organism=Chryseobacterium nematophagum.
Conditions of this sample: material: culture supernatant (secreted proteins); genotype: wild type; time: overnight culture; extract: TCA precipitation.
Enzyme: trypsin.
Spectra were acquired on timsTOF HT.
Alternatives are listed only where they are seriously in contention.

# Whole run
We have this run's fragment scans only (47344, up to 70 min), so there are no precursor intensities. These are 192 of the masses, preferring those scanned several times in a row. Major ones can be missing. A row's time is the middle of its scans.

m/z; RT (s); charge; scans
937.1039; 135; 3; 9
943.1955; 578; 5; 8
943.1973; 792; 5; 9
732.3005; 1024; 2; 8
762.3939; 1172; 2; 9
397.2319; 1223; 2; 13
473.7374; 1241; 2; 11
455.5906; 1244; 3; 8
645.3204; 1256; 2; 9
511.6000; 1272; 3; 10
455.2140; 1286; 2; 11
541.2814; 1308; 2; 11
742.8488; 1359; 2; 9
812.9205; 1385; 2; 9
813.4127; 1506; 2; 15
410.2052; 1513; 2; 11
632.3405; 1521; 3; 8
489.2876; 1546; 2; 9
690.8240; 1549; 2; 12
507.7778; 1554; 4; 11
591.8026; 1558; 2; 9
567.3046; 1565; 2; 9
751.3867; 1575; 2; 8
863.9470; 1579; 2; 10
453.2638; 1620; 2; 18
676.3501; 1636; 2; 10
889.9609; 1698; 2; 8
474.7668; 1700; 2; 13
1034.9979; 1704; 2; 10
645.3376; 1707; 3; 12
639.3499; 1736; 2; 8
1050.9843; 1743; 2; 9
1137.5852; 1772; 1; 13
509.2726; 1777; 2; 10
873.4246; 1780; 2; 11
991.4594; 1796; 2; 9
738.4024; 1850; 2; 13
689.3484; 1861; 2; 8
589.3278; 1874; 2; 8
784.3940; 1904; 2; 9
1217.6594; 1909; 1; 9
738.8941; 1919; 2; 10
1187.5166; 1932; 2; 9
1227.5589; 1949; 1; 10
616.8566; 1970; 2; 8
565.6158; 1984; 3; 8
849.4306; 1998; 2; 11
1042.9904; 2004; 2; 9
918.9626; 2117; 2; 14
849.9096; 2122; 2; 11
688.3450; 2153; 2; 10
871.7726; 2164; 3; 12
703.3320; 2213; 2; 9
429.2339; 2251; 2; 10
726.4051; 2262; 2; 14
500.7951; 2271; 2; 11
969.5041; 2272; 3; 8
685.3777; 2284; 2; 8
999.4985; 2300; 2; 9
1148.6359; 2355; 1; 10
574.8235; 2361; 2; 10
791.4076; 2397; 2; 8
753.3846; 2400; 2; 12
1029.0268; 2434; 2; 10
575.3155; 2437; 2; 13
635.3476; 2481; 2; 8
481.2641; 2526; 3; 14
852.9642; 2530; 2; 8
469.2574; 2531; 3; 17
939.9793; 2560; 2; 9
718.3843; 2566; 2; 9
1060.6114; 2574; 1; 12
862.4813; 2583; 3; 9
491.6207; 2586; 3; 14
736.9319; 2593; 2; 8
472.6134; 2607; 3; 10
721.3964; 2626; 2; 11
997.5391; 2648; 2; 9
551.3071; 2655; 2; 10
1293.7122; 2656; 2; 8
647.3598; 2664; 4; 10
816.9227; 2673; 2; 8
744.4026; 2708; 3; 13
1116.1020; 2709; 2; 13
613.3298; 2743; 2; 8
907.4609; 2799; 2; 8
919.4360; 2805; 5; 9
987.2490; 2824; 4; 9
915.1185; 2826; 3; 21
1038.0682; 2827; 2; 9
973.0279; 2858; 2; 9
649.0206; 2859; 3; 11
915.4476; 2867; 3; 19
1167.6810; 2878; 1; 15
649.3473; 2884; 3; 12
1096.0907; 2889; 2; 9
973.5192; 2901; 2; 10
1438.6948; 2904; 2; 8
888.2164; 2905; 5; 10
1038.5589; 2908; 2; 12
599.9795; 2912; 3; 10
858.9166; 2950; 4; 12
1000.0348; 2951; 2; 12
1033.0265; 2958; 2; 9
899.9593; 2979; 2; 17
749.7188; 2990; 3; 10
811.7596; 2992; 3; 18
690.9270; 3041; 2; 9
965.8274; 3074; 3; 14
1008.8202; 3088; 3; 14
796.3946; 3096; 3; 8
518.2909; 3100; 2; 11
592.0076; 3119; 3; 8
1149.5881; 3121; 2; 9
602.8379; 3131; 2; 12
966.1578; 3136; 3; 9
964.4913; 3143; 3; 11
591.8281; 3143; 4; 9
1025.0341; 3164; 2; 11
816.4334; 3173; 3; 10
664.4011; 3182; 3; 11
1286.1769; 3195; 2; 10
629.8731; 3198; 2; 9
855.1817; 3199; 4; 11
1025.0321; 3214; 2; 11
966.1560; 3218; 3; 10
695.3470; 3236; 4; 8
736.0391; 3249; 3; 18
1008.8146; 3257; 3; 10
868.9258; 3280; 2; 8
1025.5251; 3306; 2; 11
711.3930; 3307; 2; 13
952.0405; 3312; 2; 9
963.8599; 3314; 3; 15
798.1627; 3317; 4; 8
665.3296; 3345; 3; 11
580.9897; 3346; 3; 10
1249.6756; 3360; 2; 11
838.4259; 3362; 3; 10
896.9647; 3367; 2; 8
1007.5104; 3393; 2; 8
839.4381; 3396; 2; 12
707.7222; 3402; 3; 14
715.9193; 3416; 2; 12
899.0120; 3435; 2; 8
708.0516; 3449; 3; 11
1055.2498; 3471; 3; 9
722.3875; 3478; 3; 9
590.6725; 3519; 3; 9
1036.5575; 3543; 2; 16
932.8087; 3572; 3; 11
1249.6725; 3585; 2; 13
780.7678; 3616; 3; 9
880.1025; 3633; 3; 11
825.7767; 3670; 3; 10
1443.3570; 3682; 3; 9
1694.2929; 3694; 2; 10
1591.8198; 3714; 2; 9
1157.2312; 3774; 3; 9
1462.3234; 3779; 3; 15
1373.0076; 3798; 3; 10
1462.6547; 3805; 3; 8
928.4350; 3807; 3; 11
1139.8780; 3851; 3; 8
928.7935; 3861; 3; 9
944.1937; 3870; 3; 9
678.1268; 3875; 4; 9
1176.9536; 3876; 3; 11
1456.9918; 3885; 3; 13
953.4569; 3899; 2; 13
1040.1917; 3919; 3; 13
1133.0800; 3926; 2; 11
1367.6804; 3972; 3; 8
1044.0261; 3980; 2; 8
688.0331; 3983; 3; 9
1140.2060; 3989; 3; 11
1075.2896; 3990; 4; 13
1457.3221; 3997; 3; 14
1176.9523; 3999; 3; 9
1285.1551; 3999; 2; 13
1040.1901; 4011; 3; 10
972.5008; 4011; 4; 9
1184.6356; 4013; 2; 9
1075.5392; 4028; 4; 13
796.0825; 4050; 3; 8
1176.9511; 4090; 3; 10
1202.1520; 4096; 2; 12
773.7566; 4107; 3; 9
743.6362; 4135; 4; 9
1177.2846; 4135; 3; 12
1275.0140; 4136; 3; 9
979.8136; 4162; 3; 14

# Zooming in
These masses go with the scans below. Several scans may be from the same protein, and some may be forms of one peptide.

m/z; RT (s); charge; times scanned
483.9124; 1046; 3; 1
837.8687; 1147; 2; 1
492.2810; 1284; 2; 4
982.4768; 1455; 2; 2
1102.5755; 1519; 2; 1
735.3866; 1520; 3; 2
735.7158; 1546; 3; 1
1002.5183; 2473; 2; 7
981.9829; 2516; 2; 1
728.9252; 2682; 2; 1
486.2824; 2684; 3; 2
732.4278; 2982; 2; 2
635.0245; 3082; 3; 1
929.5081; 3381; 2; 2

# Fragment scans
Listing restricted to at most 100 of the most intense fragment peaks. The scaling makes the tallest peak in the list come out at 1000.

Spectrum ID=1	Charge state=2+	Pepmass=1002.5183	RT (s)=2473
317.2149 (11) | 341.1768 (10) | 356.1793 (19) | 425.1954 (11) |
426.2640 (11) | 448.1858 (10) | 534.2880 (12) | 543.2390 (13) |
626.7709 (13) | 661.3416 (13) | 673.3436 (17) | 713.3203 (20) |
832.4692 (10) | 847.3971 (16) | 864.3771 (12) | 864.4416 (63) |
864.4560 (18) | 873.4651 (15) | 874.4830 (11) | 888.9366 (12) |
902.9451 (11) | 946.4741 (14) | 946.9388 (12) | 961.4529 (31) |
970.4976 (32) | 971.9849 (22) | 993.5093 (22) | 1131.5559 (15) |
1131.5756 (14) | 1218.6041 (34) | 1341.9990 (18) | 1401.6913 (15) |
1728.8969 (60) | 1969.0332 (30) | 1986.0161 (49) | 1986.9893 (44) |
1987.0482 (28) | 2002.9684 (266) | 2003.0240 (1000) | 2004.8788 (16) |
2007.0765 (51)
Annotated peaks:
mz,ion
1218.6041,y12
961.4529,y9
993.5093,parent-H2O^2
673.3436,b7
847.3971,y8
1401.6913,y14-NH3
873.4651,b9
1131.5559,y11
661.3416,y6
317.2149,y3
341.1768,b4-H2O
Proposed peptide: AISSLNSLSGLNADENTGIK 0.90
Source protein: Chaperonin GroEL (groL, A0A3M7L5K1)

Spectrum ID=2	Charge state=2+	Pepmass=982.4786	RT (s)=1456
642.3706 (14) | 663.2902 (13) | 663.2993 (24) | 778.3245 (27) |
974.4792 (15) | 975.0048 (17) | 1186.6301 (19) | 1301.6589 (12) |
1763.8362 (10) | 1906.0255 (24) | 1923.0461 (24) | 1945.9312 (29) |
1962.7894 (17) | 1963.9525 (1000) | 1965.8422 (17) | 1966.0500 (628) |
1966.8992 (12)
Annotated peaks:
mz,ion
1963.9525,parent
778.3245,y8
1186.6301,b11
663.2902,y7
1301.6589,b12
1763.8362,y17
Proposed peptide: VTIDKDNTTVVN(deam)GGGEESK 0.60 or another sequence or form 0.40
Source protein: Chaperonin GroEL (groL, A0A3M7L5K1), if the peptide is right

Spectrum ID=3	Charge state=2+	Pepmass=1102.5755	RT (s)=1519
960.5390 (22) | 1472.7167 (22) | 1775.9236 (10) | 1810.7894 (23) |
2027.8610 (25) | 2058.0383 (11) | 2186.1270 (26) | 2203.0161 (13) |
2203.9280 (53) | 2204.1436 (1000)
Annotated peaks:
mz,ion
2204.1436,parent
2058.0383,b20
1775.9236,y17
Proposed peptide: VTIDKDNTTVVNGGGEESKIK 0.60 or another sequence or form 0.40
Source protein: Chaperonin GroEL (groL, A0A3M7L5K1), if the peptide is right

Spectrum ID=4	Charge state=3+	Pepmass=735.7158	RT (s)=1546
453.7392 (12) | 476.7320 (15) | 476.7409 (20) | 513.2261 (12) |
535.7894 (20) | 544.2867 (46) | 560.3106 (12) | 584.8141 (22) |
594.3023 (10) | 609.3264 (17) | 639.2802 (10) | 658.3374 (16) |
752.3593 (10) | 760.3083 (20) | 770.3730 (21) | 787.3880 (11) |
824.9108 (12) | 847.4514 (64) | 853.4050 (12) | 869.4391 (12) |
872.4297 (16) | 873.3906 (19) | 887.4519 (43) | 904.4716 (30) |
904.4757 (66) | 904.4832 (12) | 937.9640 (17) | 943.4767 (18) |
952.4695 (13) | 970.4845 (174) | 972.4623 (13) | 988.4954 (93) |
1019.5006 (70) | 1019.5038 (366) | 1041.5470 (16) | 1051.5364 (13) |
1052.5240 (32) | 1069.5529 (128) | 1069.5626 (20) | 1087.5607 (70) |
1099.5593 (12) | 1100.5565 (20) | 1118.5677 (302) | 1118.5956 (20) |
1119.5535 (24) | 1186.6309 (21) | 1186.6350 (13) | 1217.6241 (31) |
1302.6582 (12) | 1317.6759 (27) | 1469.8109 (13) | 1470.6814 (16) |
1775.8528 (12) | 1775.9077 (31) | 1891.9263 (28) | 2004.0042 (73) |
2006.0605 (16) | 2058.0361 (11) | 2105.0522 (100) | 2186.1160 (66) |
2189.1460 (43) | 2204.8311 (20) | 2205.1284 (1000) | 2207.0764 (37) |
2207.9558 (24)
Annotated peaks:
mz,ion
2205.1284,parent
1118.5677,y11
970.4845,b9-H2O
1069.5529,b10-H2O
988.4954,b9
1087.5607,b10
1019.5006,y10
847.4514,y8
544.2867,b10^2
887.4519,b8
1217.6241,y12
904.4716,y9
1891.9263,y18
584.8141,b11-H2O^2
1186.6309,b11
1100.5565,y11-H2O
609.3264,y12^2
937.9640,y18-NH3^2
824.9108,y16^2
869.4391,b8-H2O
Proposed peptide: VTIDKDNTTVVN(deam)GGGEESKIK 0.90
Source protein: Chaperonin GroEL (groL, A0A3M7L5K1)

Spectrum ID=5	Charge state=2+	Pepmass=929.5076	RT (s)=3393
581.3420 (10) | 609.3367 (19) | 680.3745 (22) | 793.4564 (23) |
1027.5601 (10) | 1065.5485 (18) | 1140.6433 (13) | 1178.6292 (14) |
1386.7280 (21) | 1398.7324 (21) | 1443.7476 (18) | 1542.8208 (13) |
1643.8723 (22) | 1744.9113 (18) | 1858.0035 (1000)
Annotated peaks: no ion series assigned
Proposed peptide: unknown
Several fragments fit a peptide of similar m/z: ITTVGHAIAYIEEVVNK [z=2] - b6 609.3367, b7 680.3745, b8 793.4564, b10 1027.5601, b11 1140.6433, b13 1398.7324

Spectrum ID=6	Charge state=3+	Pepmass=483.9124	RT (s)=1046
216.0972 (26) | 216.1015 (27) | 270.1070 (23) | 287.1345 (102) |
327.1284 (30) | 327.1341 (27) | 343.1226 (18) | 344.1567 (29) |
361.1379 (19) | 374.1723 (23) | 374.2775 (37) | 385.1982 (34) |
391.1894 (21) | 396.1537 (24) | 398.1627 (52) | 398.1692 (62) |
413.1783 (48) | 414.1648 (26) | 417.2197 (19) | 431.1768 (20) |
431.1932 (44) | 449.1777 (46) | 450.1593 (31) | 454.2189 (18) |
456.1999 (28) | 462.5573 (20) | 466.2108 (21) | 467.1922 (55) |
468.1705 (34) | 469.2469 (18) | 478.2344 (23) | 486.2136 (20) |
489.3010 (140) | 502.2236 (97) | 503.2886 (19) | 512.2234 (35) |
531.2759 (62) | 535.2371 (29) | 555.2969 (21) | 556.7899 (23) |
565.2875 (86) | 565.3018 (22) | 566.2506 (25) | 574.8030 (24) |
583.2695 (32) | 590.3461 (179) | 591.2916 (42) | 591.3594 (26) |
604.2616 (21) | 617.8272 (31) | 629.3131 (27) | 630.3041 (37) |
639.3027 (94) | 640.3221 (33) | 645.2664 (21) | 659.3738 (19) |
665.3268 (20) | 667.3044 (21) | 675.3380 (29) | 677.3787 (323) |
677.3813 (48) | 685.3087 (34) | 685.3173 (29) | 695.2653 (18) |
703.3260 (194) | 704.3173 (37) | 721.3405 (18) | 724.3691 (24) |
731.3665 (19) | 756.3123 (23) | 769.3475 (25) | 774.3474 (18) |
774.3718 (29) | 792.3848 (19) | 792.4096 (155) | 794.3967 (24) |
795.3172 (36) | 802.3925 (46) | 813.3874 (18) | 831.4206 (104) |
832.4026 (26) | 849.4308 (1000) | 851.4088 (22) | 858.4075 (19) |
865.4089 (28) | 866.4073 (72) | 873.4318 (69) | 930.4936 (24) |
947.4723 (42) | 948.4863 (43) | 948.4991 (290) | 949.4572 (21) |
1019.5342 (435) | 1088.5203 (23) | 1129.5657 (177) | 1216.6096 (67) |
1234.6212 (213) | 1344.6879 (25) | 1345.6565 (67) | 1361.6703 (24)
Annotated peaks:
mz,ion
849.4308,y8
1019.5342,y10
948.4991,y9
1234.6212,y12
590.3461,y5
792.4096,y7
489.3010,y4
831.4206,y8-H2O
287.1345,int SQA
502.2236,b5
1345.6565,y13-NH3
1216.6096,y12-H2O
677.3813,y6
413.1783,b4-H2O
431.1932,b4
374.2775,y3
344.1567,int QSQ
216.0972,b2
832.4026,y8-NH3
414.1648,b4-NH3
1344.6879,y13-H2O
930.4936,y9-H2O
478.2344,parent-NH3^3
756.3123,b8-NH3
565.3018,y11-H2O^2
659.3738,y6-H2O
Proposed peptide: SQSQAVGDSTDKVK 0.99
Source protein: Chaperonin GroEL (groL, A0A3M7L5K1)

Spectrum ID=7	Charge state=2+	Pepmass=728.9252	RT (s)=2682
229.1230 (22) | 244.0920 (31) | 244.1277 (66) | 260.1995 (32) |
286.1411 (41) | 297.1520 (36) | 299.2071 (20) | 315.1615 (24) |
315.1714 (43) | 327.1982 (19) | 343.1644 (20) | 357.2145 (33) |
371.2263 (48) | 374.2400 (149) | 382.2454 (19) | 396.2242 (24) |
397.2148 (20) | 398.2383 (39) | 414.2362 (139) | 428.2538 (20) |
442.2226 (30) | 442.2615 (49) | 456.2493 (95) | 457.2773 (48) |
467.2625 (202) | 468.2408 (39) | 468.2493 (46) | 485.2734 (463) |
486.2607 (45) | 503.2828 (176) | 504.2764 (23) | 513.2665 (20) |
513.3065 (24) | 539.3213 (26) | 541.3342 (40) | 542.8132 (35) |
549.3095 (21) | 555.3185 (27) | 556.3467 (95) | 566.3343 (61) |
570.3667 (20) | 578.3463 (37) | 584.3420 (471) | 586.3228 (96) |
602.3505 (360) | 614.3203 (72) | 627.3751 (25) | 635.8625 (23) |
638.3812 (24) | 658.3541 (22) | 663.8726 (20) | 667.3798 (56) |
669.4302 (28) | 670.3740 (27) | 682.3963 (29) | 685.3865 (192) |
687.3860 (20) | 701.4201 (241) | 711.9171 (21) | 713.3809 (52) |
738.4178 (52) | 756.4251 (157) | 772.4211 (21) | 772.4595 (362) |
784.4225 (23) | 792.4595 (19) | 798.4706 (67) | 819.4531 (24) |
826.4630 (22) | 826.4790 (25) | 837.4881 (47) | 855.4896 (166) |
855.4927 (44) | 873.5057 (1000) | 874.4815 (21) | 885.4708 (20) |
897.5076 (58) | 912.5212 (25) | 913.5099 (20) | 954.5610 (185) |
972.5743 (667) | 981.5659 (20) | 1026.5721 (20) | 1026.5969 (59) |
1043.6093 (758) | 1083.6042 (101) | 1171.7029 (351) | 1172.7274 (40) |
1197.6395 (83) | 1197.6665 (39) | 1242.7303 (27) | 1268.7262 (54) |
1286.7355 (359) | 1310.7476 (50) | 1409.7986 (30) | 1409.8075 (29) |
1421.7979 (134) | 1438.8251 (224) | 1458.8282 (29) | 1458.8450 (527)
Annotated peaks:
mz,ion
873.5057,y8
1043.6093,y10
972.5743,y9
584.3420,b6
485.2734,b5
772.4595,y7
602.3505,y5
1286.7355,y12
1171.7029,y11
701.4201,y6
467.2625,b5-H2O
685.3865,b7
954.5610,b10
503.2828,y4
756.4251,b8
374.2400,y3
414.2362,b4
1083.6042,b11
456.2493,int VENL
556.3467,a6
1197.6395,b12
244.1277,int DK
566.3343,b6-H2O
667.3798,b7-H2O
1268.7262,y12-H2O
738.4178,b8-H2O
1310.7476,b13
371.2263,int VTAV
457.2773,a5
837.4881,b9-H2O
468.2493,b5-NH3
486.2607,y4-NH3
855.4927,b9
286.1411,b3
357.2145,y3-NH3
260.1995,y2
244.0920,int EN
396.2242,b4-H2O
513.3065,y10-H2O^2
428.2538,b9^2
397.2148,b4-NH3
1026.5721,y10-NH3
343.1644,int VEN
299.2071,int KAV
Proposed peptide: GIDKAVTAVVENLK 0.99
Source protein: Chaperonin GroEL (groL, A0A3M7L5K1)

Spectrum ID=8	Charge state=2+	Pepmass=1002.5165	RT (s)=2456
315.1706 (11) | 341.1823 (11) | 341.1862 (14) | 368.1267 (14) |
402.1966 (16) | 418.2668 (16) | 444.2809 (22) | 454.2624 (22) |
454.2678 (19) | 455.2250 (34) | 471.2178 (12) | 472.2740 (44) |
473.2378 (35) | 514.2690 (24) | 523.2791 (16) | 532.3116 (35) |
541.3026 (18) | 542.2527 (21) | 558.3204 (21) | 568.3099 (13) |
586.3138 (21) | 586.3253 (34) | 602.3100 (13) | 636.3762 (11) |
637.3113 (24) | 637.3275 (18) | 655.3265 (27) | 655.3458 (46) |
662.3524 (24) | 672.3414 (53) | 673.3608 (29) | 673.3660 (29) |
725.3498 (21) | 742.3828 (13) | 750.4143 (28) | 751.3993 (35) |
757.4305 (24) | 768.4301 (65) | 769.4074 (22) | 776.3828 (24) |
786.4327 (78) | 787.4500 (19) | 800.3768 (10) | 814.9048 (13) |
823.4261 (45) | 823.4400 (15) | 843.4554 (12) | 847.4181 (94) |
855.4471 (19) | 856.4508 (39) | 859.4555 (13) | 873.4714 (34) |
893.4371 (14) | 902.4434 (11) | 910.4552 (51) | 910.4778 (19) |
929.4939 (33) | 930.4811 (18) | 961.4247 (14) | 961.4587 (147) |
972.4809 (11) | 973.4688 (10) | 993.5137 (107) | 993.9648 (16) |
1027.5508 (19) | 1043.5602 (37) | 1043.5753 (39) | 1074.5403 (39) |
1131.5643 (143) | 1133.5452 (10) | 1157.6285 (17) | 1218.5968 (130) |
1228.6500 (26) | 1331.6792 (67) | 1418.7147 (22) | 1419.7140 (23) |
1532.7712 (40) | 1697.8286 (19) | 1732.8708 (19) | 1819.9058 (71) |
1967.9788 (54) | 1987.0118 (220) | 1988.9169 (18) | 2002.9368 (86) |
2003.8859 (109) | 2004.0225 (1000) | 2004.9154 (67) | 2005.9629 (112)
The same precursor as scan 1 and at about the same time. Shared peaks include scan 1's b9, y9, y11 and y12.
Annotated peaks:
mz,ion
2004.0225,parent
961.4587,y9
1131.5643,y11
1218.5968,y12
993.5137,parent-H2O^2
847.4181,y8
786.4327,b8
1819.9058,y18
1331.6792,y13
768.4301,b8-H2O
910.4552,y18^2
655.3458,b7-H2O
823.4261,y16^2
472.2740,b5
1532.7712,y15
1043.5753,b11
1074.5403,y10
856.4508,b9-NH3
532.3116,y5
873.4714,b9
673.3608,b7
1228.6500,b13
776.3828,y7
1419.7140,y14 13C
769.4074,b8-NH3
1418.7147,y14
444.2809,a5
586.3138,b6
454.2678,b5-H2O
855.4471,b9-H2O
1732.8708,y17
930.4811,b10
1157.6285,b12
418.2668,y4
402.1966,int SSLN
568.3099,b6-H2O
814.9048,y16-NH3^2
341.1823,b4-H2O
Proposed peptide: AISSLNSLSGLNADENTGIK 0.99
Source protein: Chaperonin GroEL (groL, A0A3M7L5K1)

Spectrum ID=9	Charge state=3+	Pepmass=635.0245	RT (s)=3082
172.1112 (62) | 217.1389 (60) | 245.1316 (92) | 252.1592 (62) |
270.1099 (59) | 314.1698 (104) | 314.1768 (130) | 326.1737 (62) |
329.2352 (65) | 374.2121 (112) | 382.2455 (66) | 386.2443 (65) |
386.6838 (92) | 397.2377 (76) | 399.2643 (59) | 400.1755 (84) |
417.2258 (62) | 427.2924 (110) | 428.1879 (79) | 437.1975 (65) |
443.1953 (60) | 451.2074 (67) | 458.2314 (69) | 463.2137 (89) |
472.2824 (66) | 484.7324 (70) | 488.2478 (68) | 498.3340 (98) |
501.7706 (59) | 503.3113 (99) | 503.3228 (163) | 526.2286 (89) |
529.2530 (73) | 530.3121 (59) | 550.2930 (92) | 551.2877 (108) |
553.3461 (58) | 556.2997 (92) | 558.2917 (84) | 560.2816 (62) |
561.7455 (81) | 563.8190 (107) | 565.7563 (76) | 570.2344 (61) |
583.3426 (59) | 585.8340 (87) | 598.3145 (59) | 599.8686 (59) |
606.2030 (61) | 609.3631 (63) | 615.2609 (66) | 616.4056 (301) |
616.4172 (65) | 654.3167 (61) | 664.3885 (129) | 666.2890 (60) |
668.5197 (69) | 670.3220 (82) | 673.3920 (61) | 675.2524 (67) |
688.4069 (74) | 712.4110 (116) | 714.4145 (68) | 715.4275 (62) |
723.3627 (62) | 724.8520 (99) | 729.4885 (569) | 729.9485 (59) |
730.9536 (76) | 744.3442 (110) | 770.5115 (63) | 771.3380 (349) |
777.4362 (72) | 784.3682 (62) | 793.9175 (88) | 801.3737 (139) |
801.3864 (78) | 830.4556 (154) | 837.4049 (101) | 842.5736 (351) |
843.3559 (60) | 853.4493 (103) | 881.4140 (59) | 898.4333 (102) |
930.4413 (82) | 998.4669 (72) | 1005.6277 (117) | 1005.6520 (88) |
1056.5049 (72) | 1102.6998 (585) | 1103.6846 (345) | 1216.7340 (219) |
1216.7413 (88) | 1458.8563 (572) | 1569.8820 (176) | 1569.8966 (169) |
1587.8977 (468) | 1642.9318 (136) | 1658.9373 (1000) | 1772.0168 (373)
Annotated peaks:
mz,ion
1658.9373,y14
1102.6998,y9
1458.8563,y12
729.4885,y6
1587.8977,y13
1772.0168,y15
842.5736,y7
616.4056,y5
1216.7340,y10
1569.8820,y13-H2O
503.3228,y4
664.3885,y11-H2O^2
1005.6277,y8
314.1698,int LAE
898.4333,b8
245.1316,b2
558.2917,b5
801.3864,b7
488.2478,int NPYI
386.2443,y3-H2O
252.1592,y4^2
784.3682,b7-NH3
673.3920,y11^2
217.1389,a2
599.8686,y10-H2O^2
881.4140,b8-NH3
Proposed peptide: MLAELENPYILLVEKK 0.99
Source protein: Chaperonin GroEL (groL, A0A3M7L5K1)

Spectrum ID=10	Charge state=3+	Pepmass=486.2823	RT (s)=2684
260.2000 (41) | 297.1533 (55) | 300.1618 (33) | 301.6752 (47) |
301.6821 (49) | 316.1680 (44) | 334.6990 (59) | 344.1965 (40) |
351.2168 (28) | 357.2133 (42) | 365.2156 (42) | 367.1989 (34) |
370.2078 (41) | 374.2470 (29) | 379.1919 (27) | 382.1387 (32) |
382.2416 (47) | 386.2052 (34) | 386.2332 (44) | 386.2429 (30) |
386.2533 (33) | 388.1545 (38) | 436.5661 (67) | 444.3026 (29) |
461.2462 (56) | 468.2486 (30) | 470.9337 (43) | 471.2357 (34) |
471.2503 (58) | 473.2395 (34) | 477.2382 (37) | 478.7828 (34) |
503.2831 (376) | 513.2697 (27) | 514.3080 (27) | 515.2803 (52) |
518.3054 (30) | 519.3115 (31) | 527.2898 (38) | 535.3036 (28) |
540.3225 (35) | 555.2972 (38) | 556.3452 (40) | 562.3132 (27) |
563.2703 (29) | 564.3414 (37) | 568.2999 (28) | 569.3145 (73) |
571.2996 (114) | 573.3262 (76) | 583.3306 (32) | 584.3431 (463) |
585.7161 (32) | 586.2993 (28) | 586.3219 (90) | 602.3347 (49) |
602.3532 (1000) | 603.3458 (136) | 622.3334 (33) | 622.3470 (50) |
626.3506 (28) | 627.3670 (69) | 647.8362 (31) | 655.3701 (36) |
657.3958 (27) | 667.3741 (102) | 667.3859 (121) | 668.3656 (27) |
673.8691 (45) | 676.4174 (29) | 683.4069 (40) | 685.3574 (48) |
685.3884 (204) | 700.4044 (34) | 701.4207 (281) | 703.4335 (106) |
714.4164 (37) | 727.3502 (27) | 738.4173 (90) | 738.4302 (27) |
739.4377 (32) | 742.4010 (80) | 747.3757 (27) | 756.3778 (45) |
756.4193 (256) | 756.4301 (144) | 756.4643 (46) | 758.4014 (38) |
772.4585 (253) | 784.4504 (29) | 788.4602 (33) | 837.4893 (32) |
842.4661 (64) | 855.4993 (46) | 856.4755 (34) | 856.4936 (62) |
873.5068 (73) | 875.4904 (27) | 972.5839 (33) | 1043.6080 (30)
The same neutral mass as scan 7, in a different charge state and at about the same time. Shared peaks include that scan's y3, y4, y5, y6, y7, y8, y9 and y10.
Annotated peaks:
mz,ion
602.3532,y5
584.3431,b6
503.2831,y4
701.4207,y6
772.4585,y7
685.3884,b7
756.4301,b8
667.3741,b7-H2O
738.4173,b8-H2O
873.5068,y8
301.6821,y5^2
855.4993,b9
357.2133,y3-NH3
260.2000,y2
370.2078,b8-NH3^2
556.3452,a6
683.4069,y6-H2O
700.4044,y13^2
856.4755,y8-NH3
972.5839,y9
837.4893,b9-H2O
468.2486,b5-NH3
1043.6080,y10
374.2470,y3
351.2168,y6^2
657.3958,a7
668.3656,b7-NH3
Proposed peptide: GIDKAVTAVVENLK 0.99
Source protein: Chaperonin GroEL (groL, A0A3M7L5K1)

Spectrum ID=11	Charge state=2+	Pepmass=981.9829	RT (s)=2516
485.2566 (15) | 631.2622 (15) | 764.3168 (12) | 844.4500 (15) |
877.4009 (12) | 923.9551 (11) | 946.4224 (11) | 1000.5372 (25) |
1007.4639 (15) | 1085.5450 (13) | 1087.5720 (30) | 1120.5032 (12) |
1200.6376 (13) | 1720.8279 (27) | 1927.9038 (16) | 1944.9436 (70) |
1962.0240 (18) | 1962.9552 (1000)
Annotated peaks:
mz,ion
1962.9552,parent
1720.8279,y15
485.2566,b4
1007.4639,y9
1085.5450,b9
Proposed peptide: EIELEDKVENMGAQMVK 0.90
Source protein: Chaperonin GroEL (groL, A0A3M7L5K1)

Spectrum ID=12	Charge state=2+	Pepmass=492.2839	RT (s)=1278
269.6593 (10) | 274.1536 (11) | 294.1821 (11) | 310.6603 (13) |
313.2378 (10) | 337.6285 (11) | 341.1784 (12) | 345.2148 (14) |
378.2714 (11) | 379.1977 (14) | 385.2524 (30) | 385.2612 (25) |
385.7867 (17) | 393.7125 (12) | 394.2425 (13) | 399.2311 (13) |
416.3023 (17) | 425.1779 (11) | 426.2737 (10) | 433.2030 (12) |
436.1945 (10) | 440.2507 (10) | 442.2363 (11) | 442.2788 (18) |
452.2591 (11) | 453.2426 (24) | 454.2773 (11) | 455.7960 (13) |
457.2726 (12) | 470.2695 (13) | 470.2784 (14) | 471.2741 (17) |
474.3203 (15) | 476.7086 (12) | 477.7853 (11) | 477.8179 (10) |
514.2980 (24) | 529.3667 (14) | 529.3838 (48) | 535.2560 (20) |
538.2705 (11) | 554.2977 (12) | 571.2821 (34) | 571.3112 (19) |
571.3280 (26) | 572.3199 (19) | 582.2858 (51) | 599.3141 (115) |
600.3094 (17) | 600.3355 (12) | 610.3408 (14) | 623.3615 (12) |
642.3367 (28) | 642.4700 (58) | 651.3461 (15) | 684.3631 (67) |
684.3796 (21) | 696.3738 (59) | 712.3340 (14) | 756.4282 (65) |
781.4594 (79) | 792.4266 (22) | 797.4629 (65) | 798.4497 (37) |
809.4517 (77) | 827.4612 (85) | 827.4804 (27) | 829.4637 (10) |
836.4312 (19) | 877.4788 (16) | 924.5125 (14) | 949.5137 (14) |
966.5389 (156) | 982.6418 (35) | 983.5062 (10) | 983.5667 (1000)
Annotated peaks:
mz,ion
983.5667,parent
599.3141,b5
827.4612,y7
781.4594,a7
809.4517,b7
756.4282,y6
696.3738,b6
582.2858,b5-NH3
385.2524,y3
453.2426,b4-NH3
514.2980,y4
792.4266,b7-NH3
442.2788,a4
470.2695,b4
452.2591,b4-H2O
313.2378,a3
Proposed peptide: RAIEEPLR 0.99
Source protein: Chaperonin GroEL (groL, A0A3M7L5K1)

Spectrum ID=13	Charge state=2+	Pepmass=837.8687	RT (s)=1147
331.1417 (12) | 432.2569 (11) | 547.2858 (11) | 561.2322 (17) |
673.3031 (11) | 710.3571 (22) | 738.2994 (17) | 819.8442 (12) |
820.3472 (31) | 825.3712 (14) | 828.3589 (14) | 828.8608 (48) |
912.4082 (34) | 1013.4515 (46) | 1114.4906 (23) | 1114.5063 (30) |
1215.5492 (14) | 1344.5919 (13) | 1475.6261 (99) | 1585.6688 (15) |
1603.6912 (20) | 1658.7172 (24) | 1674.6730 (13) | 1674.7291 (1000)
Annotated peaks:
mz,ion
1674.7291,parent
1475.6261,y12
828.8608,parent-H2O^2
1013.4515,y8
912.4082,y7
1114.5063,y9
710.3571,y5
1603.6912,y13
561.2322,b5
1585.6688,y13-H2O
825.3712,y6
1215.5492,y10
1344.5919,y11
331.1417,b3
432.2569,y3
547.2858,y4
Proposed peptide: AQMETTTSDYDREK 0.99
Source protein: Chaperonin GroEL (groL, A0A3M7L5K1)

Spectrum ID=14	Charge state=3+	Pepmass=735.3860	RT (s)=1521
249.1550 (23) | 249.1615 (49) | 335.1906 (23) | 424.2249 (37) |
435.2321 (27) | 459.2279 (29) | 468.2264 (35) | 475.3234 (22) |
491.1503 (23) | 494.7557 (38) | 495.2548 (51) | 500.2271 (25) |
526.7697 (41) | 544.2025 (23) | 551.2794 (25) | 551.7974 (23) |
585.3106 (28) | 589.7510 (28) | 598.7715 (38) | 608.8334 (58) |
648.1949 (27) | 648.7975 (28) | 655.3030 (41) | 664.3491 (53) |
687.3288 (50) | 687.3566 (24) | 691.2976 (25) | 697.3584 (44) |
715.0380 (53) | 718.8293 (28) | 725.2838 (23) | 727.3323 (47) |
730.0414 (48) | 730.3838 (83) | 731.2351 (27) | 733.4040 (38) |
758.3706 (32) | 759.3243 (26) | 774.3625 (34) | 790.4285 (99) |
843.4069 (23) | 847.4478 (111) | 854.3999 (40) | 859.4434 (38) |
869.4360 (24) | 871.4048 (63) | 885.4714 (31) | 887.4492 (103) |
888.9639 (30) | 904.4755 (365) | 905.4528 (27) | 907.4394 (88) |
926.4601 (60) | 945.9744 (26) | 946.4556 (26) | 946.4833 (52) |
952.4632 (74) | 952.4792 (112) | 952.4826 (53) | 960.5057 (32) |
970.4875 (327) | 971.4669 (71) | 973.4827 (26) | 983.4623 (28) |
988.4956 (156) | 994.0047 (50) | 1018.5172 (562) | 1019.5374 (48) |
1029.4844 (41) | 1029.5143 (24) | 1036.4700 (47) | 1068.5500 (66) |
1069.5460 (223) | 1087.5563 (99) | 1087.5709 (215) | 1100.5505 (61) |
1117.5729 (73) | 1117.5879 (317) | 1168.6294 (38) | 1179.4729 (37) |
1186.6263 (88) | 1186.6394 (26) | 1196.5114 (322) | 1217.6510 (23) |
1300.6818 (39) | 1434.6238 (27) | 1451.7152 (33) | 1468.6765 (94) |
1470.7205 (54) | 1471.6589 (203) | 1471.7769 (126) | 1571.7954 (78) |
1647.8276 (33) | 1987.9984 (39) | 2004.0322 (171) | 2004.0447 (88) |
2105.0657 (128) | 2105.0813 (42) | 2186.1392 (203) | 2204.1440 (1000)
Against scan 4, this peptide measures about 0.99 Da lighter. Shared peaks include that scan's b8, b9, b10, b11, y8 and y9. Shifted by that mass, divided by the ion's charge: scan 4's y10 to 1018.5172, y11 to 1117.5879, y12^2 to 608.8334.
Annotated peaks:
mz,ion
2204.1440,parent
1018.5172,y10
904.4755,y9
970.4875,b9-H2O
1117.5879,y11
1069.5460,b10-H2O
2004.0322,y19
988.4956,b9
2105.0657,y20
847.4478,y8
887.4492,b8
790.4285,y7
1087.5563,b10
1186.6263,b11
971.4669,b9-NH3
1100.5505,y11-NH3
608.8334,y12^2
946.4833,y18^2 13C
994.0047,y19-NH3^2
1300.6818,b12
494.7557,b9^2
733.4040,y6
1168.6294,b11-H2O
424.2249,y8^2
1647.8276,y16
960.5057,a9
585.3106,b11-NH3^2
945.9744,y18^2
869.4360,b8-H2O
1029.5143,b20^2
475.3234,y4
Proposed peptide: VTIDKDNTTVVNGGGEESKIK 0.99
Source protein: Chaperonin GroEL (groL, A0A3M7L5K1)

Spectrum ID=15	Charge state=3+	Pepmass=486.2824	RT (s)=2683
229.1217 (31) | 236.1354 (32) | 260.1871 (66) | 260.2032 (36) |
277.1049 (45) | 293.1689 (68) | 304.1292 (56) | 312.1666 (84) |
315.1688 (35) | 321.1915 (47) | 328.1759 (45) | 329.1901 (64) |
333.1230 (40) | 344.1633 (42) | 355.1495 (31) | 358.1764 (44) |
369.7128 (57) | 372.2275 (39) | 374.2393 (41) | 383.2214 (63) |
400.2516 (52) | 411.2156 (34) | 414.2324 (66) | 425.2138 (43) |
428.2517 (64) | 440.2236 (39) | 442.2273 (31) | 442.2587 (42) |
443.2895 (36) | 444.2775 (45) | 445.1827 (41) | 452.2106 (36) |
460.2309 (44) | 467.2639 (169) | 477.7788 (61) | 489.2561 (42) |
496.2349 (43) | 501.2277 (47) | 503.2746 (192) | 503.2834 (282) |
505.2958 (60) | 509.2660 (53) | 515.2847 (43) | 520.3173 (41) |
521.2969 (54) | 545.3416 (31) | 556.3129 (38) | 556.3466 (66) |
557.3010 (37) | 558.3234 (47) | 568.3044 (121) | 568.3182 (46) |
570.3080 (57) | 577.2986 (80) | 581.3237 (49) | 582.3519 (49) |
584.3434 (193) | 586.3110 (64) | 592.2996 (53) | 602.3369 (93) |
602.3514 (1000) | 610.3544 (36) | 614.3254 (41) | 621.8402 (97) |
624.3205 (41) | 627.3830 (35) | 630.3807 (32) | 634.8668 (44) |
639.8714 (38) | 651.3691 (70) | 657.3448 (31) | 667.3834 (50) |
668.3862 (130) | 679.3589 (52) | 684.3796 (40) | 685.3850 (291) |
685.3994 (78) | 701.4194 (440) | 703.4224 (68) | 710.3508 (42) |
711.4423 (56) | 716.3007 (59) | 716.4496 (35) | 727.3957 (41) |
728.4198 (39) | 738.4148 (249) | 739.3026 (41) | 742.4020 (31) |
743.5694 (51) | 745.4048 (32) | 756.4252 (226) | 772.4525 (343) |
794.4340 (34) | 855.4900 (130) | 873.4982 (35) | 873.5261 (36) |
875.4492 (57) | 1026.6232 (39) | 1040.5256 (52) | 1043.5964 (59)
The same precursor as scan 10 and at about the same time. Recurring here: scan 10's b9, y3, y4, y5, y6, y7, y8 and y10.
Annotated peaks:
mz,ion
602.3514,y5
701.4194,y6
772.4525,y7
685.3850,b7
503.2834,y4
738.4148,b8-H2O
756.4252,b8
584.3434,b6
467.2639,b5-H2O
855.4900,b9
293.1689,y5-NH3^2
414.2324,b4
556.3466,a6
428.2517,b9^2
477.7788,b10^2
1043.5964,y10
369.7128,b8-H2O^2
400.2516,int KAVT
667.3834,b7-H2O
634.8668,y12-H2O^2
374.2393,y3
684.3796,y6-NH3
873.4982,y8
442.2273,int VVEN
Proposed peptide: GIDKAVTAVVENLK 0.99
Source protein: Chaperonin GroEL (groL, A0A3M7L5K1)

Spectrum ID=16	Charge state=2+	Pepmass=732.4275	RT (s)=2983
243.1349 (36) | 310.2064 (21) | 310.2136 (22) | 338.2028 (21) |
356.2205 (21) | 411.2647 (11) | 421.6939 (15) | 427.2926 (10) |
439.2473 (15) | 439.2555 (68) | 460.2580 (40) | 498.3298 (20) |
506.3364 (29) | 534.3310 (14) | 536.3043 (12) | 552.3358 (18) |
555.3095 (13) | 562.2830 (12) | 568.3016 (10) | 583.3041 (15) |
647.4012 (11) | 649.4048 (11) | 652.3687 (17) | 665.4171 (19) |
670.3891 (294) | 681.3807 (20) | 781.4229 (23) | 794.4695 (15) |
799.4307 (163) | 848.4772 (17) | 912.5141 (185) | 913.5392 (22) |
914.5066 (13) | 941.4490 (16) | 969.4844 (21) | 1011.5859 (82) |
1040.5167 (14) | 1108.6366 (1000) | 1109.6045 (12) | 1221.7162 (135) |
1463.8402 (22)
Annotated peaks:
mz,ion
1108.6366,y11
670.3891,y7
912.5141,y9
799.4307,y8
1221.7162,y12
1011.5859,y10
439.2555,int PVLE
460.2580,y5
243.1349,b2
781.4229,y8-H2O
1463.8402,parent
310.2136,int LPV
338.2028,b3-H2O
356.2205,b3
665.4171,b6
552.3358,b5
794.4695,b7
534.3310,b5-H2O
536.3043,int PVLEP
647.4012,b6-H2O
Proposed peptide: ELLPVLEPIAQGGK 0.99
Source protein: Chaperonin GroEL (groL, A0A3M7L5K1)

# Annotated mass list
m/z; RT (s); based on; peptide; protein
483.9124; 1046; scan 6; SQSQAVGDSTDKVK; groL
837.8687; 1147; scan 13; AQMETTTSDYDREK; groL
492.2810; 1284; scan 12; RAIEEPLR; groL
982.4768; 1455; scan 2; VTIDKDNTTVVN(deam)GGGEESK (uncertain); groL, if the peptide is right
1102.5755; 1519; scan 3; VTIDKDNTTVVNGGGEESKIK (uncertain); groL, if the peptide is right
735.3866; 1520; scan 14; VTIDKDNTTVVNGGGEESKIK; groL
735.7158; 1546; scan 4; VTIDKDNTTVVN(deam)GGGEESKIK; groL
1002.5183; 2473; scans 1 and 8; AISSLNSLSGLNADENTGIK; groL
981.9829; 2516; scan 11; EIELEDKVENMGAQMVK; groL
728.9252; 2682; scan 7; GIDKAVTAVVENLK; groL
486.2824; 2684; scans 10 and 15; GIDKAVTAVVENLK; groL
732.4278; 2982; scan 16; ELLPVLEPIAQGGK; groL
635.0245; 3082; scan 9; MLAELENPYILLVEKK; groL
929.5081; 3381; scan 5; unassigned; -

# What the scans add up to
- Scans 1, 4, 6, 7, 8, 9, 10, 11, 12, 13, 14, 15 and 16: 9 peptides of Chaperonin GroEL (groL, A0A3M7L5K1). These scans cover residues 58-74, 118-145, 211-226, 232-245, 323-343, 351-364, 422-441 and 445-452 of its 541 residues. Scans 2 and 3 may belong here too.